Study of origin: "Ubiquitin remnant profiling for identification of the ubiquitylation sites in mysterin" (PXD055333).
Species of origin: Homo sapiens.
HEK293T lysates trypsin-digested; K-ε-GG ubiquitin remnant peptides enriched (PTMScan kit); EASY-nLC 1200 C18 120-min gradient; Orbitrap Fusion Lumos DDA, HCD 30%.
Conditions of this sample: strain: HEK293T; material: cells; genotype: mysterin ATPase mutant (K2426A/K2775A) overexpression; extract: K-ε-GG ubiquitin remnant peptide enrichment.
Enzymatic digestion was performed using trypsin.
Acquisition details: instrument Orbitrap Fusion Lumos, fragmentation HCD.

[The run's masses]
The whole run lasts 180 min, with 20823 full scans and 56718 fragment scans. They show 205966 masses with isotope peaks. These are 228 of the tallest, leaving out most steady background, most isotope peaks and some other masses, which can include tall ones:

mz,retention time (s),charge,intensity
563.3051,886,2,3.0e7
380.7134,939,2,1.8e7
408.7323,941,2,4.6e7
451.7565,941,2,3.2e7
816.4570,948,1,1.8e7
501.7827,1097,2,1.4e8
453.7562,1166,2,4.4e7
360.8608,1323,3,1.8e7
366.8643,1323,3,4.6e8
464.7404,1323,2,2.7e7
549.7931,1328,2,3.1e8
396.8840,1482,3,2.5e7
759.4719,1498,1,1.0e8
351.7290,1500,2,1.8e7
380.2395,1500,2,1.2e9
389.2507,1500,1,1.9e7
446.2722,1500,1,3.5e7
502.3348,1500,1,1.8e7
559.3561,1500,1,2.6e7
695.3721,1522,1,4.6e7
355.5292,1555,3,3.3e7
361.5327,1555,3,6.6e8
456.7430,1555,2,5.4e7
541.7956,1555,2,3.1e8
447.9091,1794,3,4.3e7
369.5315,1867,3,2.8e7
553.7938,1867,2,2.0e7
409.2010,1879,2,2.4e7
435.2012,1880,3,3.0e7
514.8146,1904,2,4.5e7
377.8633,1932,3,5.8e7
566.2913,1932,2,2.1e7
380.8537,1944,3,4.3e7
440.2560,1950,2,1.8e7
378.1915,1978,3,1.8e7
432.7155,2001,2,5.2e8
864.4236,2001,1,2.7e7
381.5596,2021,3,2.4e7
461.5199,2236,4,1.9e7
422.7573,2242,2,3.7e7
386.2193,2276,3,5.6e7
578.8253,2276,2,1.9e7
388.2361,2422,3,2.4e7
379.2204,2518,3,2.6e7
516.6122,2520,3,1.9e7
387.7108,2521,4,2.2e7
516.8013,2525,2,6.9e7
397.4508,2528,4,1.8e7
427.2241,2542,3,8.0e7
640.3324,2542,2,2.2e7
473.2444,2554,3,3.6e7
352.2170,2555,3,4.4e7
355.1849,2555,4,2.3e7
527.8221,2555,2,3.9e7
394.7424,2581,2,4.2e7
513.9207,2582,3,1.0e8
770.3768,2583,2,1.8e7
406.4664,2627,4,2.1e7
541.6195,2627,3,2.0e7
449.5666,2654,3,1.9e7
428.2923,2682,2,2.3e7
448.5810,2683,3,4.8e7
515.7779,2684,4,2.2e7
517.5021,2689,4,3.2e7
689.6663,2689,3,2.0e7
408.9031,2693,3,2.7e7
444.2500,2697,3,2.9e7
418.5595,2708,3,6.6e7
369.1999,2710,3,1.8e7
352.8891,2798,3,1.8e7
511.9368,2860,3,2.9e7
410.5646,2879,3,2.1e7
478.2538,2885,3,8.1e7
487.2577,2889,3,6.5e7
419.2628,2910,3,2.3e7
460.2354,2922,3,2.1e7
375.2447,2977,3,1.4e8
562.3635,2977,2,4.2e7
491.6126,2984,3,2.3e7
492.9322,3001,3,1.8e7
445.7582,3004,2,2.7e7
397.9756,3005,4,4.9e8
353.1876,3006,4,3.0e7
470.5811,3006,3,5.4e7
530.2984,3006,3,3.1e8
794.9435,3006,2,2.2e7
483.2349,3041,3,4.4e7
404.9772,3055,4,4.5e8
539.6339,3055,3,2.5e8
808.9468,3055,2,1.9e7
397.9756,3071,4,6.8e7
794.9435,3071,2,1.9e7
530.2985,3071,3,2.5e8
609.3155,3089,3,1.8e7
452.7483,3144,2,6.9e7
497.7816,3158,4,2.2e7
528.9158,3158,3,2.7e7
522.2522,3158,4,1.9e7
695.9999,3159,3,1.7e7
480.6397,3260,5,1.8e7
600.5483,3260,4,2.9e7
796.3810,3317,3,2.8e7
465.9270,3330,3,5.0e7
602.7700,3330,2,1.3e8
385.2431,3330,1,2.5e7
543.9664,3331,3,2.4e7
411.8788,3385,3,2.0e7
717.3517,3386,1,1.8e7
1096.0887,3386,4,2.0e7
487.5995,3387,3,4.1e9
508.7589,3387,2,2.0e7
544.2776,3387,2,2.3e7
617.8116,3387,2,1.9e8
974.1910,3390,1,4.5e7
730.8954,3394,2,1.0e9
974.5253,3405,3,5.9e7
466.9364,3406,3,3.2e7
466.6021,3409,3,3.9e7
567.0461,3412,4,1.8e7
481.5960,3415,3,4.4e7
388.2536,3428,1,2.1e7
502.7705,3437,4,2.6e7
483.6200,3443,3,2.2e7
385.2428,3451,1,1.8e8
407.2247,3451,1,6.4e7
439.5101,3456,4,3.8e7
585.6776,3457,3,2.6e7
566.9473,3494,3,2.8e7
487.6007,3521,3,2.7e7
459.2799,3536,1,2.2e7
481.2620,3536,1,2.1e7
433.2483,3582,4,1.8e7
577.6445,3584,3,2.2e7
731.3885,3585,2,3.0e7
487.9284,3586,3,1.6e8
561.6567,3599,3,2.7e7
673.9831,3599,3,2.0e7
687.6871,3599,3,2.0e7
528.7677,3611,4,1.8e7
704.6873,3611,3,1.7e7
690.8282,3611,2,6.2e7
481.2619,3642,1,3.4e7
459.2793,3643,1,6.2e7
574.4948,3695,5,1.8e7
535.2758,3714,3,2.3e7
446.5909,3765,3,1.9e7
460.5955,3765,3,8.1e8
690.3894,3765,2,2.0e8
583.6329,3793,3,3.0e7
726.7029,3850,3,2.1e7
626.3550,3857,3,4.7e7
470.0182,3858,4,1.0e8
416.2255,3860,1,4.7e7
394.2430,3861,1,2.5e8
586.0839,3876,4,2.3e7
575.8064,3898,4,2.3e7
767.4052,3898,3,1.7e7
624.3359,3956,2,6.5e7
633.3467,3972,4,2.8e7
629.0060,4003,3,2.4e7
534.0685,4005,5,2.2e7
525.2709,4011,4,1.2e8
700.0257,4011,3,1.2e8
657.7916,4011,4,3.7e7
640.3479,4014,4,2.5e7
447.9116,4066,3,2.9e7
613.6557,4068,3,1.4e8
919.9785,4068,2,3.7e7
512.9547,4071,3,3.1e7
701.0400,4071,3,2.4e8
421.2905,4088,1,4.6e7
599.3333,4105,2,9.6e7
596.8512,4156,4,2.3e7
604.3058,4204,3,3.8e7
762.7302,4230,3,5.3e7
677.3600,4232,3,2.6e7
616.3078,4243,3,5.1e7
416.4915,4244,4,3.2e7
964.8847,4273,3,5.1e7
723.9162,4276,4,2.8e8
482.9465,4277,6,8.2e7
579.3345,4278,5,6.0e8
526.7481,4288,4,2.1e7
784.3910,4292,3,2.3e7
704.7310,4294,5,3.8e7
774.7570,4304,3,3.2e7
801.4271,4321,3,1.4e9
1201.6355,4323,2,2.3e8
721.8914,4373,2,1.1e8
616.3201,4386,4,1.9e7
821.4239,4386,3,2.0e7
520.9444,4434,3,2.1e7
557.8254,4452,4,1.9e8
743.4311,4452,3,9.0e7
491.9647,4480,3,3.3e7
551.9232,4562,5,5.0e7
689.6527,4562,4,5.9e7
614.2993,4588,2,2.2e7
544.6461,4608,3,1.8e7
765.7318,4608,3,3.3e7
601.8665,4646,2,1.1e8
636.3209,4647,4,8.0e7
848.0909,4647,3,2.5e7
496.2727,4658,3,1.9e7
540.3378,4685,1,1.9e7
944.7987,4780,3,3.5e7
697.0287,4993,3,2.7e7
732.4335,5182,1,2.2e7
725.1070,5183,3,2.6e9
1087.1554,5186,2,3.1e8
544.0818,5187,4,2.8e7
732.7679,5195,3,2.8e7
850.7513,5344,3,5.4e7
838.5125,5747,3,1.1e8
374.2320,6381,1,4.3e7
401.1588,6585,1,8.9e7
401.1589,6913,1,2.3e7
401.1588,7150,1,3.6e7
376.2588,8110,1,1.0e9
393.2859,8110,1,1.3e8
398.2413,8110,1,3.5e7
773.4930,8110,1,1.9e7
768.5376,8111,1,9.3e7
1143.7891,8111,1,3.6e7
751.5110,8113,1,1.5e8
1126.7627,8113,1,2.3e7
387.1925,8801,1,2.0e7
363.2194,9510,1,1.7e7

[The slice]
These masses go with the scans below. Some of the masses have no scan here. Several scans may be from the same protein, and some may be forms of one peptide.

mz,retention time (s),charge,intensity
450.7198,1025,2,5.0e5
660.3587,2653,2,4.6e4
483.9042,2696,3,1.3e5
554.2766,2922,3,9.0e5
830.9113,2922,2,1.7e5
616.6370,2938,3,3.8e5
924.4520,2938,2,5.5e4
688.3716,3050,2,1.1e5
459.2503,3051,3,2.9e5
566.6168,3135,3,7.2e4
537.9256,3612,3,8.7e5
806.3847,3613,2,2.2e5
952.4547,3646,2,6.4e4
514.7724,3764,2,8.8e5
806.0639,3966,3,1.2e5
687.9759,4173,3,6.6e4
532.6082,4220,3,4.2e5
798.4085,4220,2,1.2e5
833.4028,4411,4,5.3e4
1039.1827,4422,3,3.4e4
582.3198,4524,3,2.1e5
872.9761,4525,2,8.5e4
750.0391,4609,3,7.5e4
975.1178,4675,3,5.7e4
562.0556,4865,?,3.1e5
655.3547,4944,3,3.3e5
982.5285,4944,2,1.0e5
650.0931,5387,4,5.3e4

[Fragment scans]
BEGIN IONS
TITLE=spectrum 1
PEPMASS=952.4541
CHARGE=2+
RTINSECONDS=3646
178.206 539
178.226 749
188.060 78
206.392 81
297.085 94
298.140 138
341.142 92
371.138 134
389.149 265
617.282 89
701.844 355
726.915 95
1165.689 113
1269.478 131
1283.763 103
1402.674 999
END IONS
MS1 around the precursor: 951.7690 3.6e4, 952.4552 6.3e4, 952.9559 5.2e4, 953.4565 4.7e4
Fragment assignments:
y13	1402.674
y13++	701.844
b3	389.149
b3-H2O	371.138
Suggested sequence: EC(cam)VLPGGETAGDMGK(gg)LR - low
Protein: DNA mismatch repair protein Msh2 (MSH2, P43246), if the peptide is right

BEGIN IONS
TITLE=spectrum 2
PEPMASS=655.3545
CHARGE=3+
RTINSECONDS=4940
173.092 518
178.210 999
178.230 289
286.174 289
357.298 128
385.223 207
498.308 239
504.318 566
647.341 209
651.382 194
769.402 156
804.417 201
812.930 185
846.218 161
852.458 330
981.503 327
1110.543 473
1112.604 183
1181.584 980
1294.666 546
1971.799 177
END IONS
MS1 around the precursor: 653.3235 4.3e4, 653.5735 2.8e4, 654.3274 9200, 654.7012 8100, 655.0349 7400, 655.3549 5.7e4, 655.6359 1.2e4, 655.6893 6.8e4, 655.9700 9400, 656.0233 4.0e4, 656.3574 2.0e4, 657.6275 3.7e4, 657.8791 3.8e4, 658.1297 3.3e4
Fragment assignments:
y4	504.318
y5	651.382
y7	852.458
y8	981.503
y9	1110.543
y10	1181.584
y11	1294.666
y13++	804.417
b2	173.092
b3	286.174
b10	1112.604
Suggested sequence: TALAAK(gg)IAEESNFPFIK - high
Protein: Vesicle-fusing ATPase (NSF, P46459)

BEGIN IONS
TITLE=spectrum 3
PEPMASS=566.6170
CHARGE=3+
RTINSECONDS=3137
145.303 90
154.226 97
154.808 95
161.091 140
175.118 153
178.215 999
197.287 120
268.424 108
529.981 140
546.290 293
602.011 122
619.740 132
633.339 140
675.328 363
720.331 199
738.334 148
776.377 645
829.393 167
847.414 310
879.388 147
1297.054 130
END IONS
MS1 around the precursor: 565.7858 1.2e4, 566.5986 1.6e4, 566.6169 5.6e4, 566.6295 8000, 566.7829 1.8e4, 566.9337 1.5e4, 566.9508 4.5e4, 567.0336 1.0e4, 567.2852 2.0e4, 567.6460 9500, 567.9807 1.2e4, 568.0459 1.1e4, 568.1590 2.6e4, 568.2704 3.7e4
Fragment assignments:
y1	175.118
y4	546.290
y5	675.328
y6	776.377
y7	847.414
b6	738.334
y7-H2O	829.393
b6-H2O	720.331
a2	161.091
Suggested sequence: STGK(gg)YSLATEEIER - fairly high
Protein: TBC1 domain family member 9B (TBC1D9B, Q66K14)

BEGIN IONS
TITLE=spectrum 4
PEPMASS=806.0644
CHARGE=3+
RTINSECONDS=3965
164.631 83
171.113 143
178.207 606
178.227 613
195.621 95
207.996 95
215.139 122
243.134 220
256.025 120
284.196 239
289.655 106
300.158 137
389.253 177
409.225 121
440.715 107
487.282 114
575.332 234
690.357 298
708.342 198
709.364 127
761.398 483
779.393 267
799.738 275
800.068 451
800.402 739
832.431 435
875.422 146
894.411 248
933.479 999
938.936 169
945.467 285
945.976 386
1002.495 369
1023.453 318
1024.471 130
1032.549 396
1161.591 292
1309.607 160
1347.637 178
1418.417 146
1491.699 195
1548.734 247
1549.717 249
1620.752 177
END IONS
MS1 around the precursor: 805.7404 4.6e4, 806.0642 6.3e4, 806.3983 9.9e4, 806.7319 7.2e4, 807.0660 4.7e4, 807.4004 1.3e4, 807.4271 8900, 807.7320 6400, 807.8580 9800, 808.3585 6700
Fragment assignments:
y2	389.253
y3	575.332
y4	690.357
y5	761.398
y6	832.431
y7	933.479
y8	1032.549
y9	1161.591
y11	1347.637
y13	1491.699
y14	1548.734
b2	171.113
b3	284.196
b10-H2O	779.393
precursor-H2O+++	800.068
LE-CO internal	215.139
LE internal	243.134
LEG internal	300.158
precursor-H2O+++ M+1	800.402
Suggested sequence: GILEGAGAGAAGGSDAEVTAADWK(gg)K - high
Protein: Transport and Golgi organization protein 6 homolog (TANGO6, Q9C0B7)
Another precursor seems to contribute: QLFHPEQLITGKEDAANNYAR (3+), giving y6 708.342, y8 894.411, y9 1023.453, y12 1309.607

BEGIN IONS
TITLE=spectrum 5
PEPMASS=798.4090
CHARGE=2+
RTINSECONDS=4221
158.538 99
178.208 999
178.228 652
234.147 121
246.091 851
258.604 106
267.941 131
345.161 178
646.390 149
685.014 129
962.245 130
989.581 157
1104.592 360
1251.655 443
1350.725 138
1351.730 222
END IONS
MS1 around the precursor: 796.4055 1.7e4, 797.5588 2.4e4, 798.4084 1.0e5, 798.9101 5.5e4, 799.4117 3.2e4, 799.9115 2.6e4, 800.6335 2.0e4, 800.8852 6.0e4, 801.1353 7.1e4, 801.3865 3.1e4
Fragment assignments:
y2	234.147
y5	646.390
y8	989.581
y9	1104.592
y10	1251.655
y11	1350.725
b2	246.091
b3	345.161
y11 M+1	1351.730
Suggested sequence: MNVFDTELK(gg)GLSK - high
Protein: Sarcoplasmic/endoplasmic reticulum calcium ATPase 2 (ATP2A2, P16615)

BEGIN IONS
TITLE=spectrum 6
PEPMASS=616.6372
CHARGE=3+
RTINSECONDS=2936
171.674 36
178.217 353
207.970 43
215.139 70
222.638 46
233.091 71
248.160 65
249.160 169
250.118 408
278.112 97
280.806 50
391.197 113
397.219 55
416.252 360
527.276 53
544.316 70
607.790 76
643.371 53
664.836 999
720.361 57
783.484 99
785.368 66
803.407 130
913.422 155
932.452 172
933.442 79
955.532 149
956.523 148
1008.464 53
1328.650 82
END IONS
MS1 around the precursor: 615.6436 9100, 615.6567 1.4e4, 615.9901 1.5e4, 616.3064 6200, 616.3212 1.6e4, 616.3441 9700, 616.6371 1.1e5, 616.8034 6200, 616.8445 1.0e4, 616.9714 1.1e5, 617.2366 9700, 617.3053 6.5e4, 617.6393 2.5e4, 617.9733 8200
Fragment assignments:
y2	248.160
y4	416.252
y5	544.316
y6	643.371
y7	803.407
y8	932.452
y11	1328.650
y11++	664.836
b2	278.112
b3	391.197
y5-NH3	527.276
y10-NH3++	607.790
y12-H2O++	720.361
a2	250.118
PGK(gg) internal	397.219
Suggested sequence: NYLEPGK(gg)EC(cam)VQPATK - high
Protein: Sarcoplasmic/endoplasmic reticulum calcium ATPase 2 (ATP2A2, P16615)

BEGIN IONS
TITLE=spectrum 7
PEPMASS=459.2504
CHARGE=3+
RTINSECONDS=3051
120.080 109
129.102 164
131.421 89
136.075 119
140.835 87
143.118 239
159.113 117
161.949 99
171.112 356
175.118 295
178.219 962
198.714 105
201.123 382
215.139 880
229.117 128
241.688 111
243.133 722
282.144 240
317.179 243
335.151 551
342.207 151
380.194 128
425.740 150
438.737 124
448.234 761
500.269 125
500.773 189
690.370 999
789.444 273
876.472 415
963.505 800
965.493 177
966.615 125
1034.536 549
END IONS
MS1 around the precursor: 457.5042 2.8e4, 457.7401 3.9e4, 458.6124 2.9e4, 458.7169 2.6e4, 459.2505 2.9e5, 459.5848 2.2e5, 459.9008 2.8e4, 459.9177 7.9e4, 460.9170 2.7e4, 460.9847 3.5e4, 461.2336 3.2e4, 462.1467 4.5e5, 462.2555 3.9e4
Fragment assignments:
y1	175.118
y2	335.151
y3	448.234
y4	690.370
y5	789.444
y6	876.472
y6++	438.737
y7	963.505
y8	1034.536
b2	243.133
b3	342.207
b5	500.269
a2	215.139
VA-CO internal	143.118
VA internal	171.112
EV-CO internal	201.123
EV internal	229.117
Suggested sequence: IEVASSVK(gg)LC(cam)R - high
Protein: Sarcoplasmic/endoplasmic reticulum calcium ATPase 2 (ATP2A2, P16615)

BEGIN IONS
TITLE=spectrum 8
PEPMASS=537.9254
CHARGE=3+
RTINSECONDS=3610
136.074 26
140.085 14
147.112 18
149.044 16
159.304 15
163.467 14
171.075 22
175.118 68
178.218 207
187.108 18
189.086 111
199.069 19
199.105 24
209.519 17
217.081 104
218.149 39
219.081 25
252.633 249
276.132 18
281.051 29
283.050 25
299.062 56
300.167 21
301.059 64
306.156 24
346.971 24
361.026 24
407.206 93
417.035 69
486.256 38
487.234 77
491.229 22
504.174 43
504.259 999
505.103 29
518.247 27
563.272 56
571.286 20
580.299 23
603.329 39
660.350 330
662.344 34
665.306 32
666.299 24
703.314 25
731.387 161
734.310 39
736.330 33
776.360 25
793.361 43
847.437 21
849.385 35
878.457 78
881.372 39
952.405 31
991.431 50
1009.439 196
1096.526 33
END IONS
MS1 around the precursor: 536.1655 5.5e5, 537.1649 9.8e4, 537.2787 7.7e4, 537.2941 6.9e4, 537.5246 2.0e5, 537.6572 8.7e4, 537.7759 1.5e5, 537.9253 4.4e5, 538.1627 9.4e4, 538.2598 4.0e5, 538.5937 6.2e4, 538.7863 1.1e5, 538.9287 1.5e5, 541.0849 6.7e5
Fragment assignments:
y1	175.118
y2	306.156
y3	407.206
y4	504.259
y4++	252.633
y5	603.329
y6	660.350
y7	731.387
y8	878.457
y10	1096.526
b2	217.081
b6	734.310
b7	881.372
b8	952.405
b9	1009.439
y4-NH3	487.234
b2-H2O	199.069
b9-H2O	991.431
a2	189.086
PT internal	199.105
SM internal	219.081
FAG internal	276.132
GK(gg) internal	300.167
Suggested sequence: SEGK(gg)SMFAGVPTMR - high
Protein: Surfeit locus protein 4 (SURF4, O15260)

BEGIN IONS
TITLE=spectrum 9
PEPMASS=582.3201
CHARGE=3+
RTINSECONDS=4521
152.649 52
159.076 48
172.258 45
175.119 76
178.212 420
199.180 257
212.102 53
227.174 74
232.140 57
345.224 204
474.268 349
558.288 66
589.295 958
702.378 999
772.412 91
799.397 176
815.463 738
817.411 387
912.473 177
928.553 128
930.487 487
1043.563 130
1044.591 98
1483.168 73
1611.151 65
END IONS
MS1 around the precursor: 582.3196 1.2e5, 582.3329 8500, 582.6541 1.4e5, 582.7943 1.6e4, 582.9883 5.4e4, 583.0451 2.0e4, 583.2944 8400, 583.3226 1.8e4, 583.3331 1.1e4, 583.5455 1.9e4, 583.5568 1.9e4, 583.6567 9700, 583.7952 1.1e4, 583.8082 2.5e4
Fragment assignments:
y1	175.119
y2	232.140
y3	345.224
y4	474.268
y5	589.295
y6	702.378
y7	815.463
y8	928.553
b2	159.076
b7	817.411
b8	930.487
b9	1043.563
b7-H2O	799.397
b8-H2O	912.473
LI-CO internal	199.180
LI internal	227.174
K(gg)DSL internal	558.288
Suggested sequence: SATK(gg)DSLIIIDELGR - high
Protein: DNA mismatch repair protein Msh2 (MSH2, P43246)

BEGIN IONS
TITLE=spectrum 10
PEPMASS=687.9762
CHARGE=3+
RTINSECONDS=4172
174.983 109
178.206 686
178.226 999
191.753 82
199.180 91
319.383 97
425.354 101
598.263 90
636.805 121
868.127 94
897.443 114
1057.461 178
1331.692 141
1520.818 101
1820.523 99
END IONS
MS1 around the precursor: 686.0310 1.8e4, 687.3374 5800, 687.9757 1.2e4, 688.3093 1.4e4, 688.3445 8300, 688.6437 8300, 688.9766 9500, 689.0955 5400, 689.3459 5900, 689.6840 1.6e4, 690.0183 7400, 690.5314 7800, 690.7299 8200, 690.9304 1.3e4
Fragment assignments:
y7	897.443
y8	1057.461
Suggested sequence: SK(gg)DMVC(cam)GIC(cam)MEVVYEK - low
Protein: E3 ubiquitin-protein ligase makorin-1 (MKRN1, Q9UHC7), if the peptide is right

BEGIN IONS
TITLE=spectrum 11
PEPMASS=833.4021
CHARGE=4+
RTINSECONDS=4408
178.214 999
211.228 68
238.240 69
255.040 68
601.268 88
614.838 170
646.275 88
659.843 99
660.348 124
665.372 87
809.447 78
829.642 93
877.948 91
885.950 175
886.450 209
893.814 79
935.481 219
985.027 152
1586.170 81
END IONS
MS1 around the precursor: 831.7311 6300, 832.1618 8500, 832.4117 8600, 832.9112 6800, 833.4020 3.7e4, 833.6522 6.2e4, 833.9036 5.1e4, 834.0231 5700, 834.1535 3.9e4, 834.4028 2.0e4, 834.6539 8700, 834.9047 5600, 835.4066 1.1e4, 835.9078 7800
Fragment assignments:
y14++	885.950
y15++	935.481
y16++	985.027
y14++ M+1	886.450
Suggested sequence: C(cam)PTDELSLTNC(cam)AVVNEK(gg)DFQSGQHVIVR - low
Protein: Vesicle-fusing ATPase (NSF, P46459), if the peptide is right

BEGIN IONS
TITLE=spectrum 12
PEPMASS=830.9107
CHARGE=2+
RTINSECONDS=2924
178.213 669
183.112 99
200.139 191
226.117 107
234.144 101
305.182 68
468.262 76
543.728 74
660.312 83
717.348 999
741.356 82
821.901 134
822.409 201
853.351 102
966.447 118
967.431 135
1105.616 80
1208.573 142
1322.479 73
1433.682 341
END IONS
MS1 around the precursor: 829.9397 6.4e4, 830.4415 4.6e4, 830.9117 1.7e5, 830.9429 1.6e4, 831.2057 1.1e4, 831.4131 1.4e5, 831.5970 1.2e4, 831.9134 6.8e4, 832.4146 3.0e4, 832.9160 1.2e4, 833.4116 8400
Fragment assignments:
y2	234.144
y3	305.182
y7	853.351
y9	1208.573
y11	1433.682
y11++	717.348
y10-NH3++	660.312
a2	200.139
precursor-H2O++	821.901
PQ internal	226.117
precursor-H2O++ M+1	822.409
Suggested sequence: QVPQK(gg)LEQC(cam)MASK - high
Protein: Exocyst complex component 4 (EXOC4, Q96A65)

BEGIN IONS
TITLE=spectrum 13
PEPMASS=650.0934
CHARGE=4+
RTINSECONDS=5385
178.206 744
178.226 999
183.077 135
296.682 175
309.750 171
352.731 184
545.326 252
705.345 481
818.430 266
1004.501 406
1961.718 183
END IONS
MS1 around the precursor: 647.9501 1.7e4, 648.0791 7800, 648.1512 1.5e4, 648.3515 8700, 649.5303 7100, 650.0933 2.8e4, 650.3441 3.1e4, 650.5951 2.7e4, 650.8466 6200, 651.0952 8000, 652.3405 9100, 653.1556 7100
Fragment assignments:
y3	545.326
y4	705.345
y5	818.430
y7	1004.501
Suggested sequence: LGANSGLHIIIFDEIDAIC(cam)K(gg)QR - low
Protein: Vesicle-fusing ATPase (NSF, P46459), if the peptide is right

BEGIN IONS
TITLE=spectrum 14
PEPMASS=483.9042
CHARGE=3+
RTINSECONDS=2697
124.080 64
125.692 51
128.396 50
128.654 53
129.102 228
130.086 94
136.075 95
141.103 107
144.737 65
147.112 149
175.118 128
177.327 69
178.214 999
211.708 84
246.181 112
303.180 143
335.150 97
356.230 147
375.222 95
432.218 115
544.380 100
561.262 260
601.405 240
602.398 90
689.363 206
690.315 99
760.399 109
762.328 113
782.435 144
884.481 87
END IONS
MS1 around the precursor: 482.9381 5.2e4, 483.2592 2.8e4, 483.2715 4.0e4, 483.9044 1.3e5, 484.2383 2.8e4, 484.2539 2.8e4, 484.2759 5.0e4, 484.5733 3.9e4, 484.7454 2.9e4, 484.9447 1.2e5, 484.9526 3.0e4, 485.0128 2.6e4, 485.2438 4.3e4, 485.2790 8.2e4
Fragment assignments:
y1	175.118
y2	303.180
y3	432.218
y4	561.262
y5	690.315
b2	356.230
b5	689.363
b6	760.399
Suggested sequence: K(gg)LFADAEEEQR - high
Protein: Vesicle-fusing ATPase (NSF, P46459)

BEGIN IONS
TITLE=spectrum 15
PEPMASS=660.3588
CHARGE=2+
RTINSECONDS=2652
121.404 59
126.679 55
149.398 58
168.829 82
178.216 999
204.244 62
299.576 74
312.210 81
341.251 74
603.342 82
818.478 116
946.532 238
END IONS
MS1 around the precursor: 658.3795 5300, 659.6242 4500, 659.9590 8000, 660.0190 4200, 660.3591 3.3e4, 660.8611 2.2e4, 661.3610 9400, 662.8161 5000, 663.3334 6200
Fragment assignments:
y8	818.478
y9	946.532
Suggested sequence: K(gg)MQSTLISAAR - low
Protein: DNA mismatch repair protein Msh2 (MSH2, P43246), if the peptide is right

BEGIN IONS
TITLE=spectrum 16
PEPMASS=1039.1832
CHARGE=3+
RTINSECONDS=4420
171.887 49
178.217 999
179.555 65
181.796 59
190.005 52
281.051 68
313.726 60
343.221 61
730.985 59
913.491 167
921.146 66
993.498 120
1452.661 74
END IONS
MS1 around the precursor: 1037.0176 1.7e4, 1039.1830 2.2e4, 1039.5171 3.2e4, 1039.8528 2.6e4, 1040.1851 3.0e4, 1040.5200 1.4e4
Fragment assignments:
y9	993.498
y13	1452.661
b8	913.491
Suggested sequence: ALNRPPTYPTK(gg)YFGC(cam)ELGAQTQFDVK - low
Protein: Eukaryotic translation initiation factor 5 (EIF5, P55010), if the peptide is right

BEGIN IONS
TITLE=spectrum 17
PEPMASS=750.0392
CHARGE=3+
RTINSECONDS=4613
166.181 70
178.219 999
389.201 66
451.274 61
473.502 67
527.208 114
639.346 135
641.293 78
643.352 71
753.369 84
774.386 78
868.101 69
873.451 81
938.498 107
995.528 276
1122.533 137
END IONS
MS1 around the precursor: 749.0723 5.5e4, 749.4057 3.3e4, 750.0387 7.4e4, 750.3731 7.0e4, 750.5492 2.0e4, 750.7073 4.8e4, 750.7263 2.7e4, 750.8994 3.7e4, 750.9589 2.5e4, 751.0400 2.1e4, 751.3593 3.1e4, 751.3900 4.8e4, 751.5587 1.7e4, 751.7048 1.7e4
Fragment assignments:
y3	451.274
y5	639.346
y7	938.498
y8	995.528
b4	527.208
b6	753.369
b10	1122.533
Suggested sequence: (pyro)-QMFHIITGPNMGGK(gg)STYIR - fairly high
Protein: DNA mismatch repair protein Msh2 (MSH2, P43246)

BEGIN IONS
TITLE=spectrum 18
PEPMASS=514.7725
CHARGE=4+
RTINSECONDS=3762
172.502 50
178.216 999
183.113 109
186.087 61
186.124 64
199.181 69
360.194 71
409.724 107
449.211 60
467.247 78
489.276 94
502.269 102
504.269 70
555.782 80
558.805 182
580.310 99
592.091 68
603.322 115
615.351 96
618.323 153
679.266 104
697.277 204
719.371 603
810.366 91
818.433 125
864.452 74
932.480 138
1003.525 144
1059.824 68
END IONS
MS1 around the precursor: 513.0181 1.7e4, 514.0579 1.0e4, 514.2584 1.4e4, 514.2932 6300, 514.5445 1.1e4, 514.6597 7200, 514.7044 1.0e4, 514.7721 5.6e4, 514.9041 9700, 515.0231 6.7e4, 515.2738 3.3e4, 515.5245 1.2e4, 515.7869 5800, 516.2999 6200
Fragment assignments: -
Suggested sequence: unassigned

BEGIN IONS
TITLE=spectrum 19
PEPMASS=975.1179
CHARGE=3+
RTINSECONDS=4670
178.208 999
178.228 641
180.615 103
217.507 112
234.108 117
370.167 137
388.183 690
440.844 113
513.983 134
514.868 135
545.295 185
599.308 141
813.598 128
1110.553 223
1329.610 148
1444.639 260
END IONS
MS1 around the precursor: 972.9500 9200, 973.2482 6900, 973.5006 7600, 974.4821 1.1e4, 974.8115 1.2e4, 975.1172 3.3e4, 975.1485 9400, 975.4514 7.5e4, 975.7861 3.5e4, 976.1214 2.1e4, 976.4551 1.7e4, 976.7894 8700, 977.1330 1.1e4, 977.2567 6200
Fragment assignments:
y2	234.108
y4	388.183
b10	1110.553
b11++	599.308
y4-H2O	370.167
Suggested sequence: RPSQAEEQALSMDFK(gg)TLTEGDSPGSQ - low
Protein: Transmembrane ascorbate-dependent reductase CYB561 (CYB561, P49447), if the peptide is right

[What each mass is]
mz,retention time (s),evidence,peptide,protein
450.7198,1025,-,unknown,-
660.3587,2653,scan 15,K(gg)MQSTLISAAR (uncertain),"MSH2, if the peptide is right"
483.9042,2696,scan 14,K(gg)LFADAEEEQR,NSF
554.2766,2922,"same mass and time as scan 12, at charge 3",QVPQK(gg)LEQC(cam)MASK,EXOC4
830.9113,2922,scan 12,QVPQK(gg)LEQC(cam)MASK,EXOC4
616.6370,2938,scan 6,NYLEPGK(gg)EC(cam)VQPATK,ATP2A2
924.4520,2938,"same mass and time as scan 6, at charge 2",NYLEPGK(gg)EC(cam)VQPATK,ATP2A2
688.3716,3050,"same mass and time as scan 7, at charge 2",IEVASSVK(gg)LC(cam)R,ATP2A2
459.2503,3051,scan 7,IEVASSVK(gg)LC(cam)R,ATP2A2
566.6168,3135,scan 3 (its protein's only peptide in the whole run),STGK(gg)YSLATEEIER,TBC1D9B (rests on one peptide)
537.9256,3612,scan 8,SEGK(gg)SMFAGVPTMR,SURF4
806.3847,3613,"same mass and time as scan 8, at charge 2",SEGK(gg)SMFAGVPTMR,SURF4
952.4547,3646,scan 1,EC(cam)VLPGGETAGDMGK(gg)LR (uncertain),"MSH2, if the peptide is right"
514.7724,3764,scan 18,unknown,-
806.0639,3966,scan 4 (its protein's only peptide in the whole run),GILEGAGAGAAGGSDAEVTAADWK(gg)K,TANGO6 (rests on one peptide)
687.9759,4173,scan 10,SK(gg)DMVC(cam)GIC(cam)MEVVYEK (uncertain),"MKRN1, if the peptide is right"
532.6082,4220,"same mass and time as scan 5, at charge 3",MNVFDTELK(gg)GLSK,ATP2A2
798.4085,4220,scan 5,MNVFDTELK(gg)GLSK,ATP2A2
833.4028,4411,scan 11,C(cam)PTDELSLTNC(cam)AVVNEK(gg)DFQSGQHVIVR (uncertain),"NSF, if the peptide is right"
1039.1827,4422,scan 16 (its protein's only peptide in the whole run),ALNRPPTYPTK(gg)YFGC(cam)ELGAQTQFDVK (uncertain),"EIF5, if the peptide is right (rests on one peptide)"
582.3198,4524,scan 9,SATK(gg)DSLIIIDELGR,MSH2
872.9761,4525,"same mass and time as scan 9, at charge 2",SATK(gg)DSLIIIDELGR,MSH2
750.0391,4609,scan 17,(pyro)-QMFHIITGPNMGGK(gg)STYIR,MSH2
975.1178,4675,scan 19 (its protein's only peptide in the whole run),RPSQAEEQALSMDFK(gg)TLTEGDSPGSQ (uncertain),"CYB561, if the peptide is right (rests on one peptide)"
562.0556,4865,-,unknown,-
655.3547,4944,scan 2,TALAAK(gg)IAEESNFPFIK,NSF
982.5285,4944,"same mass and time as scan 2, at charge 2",TALAAK(gg)IAEESNFPFIK,NSF
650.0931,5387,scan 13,LGANSGLHIIIFDEIDAIC(cam)K(gg)QR (uncertain),"NSF, if the peptide is right"

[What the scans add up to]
- Scans 2 and 14: 2 peptides of Vesicle-fusing ATPase (NSF, P46459). These scans cover residues 304-314 and 550-566 of its 744 residues. Scans 11 and 13 may belong here too.
- Scans 5, 6 and 7: 3 peptides of Sarcoplasmic/endoplasmic reticulum calcium ATPase 2 (ATP2A2, P16615). These scans cover residues 452-464, 604-614 and 989-1003 of its 1042 residues.
- Scans 9 and 17: 2 peptides of DNA mismatch repair protein Msh2 (MSH2, P43246). These scans cover residues 662-680 and 738-752 of its 934 residues. Scans 1 and 15 may belong here too.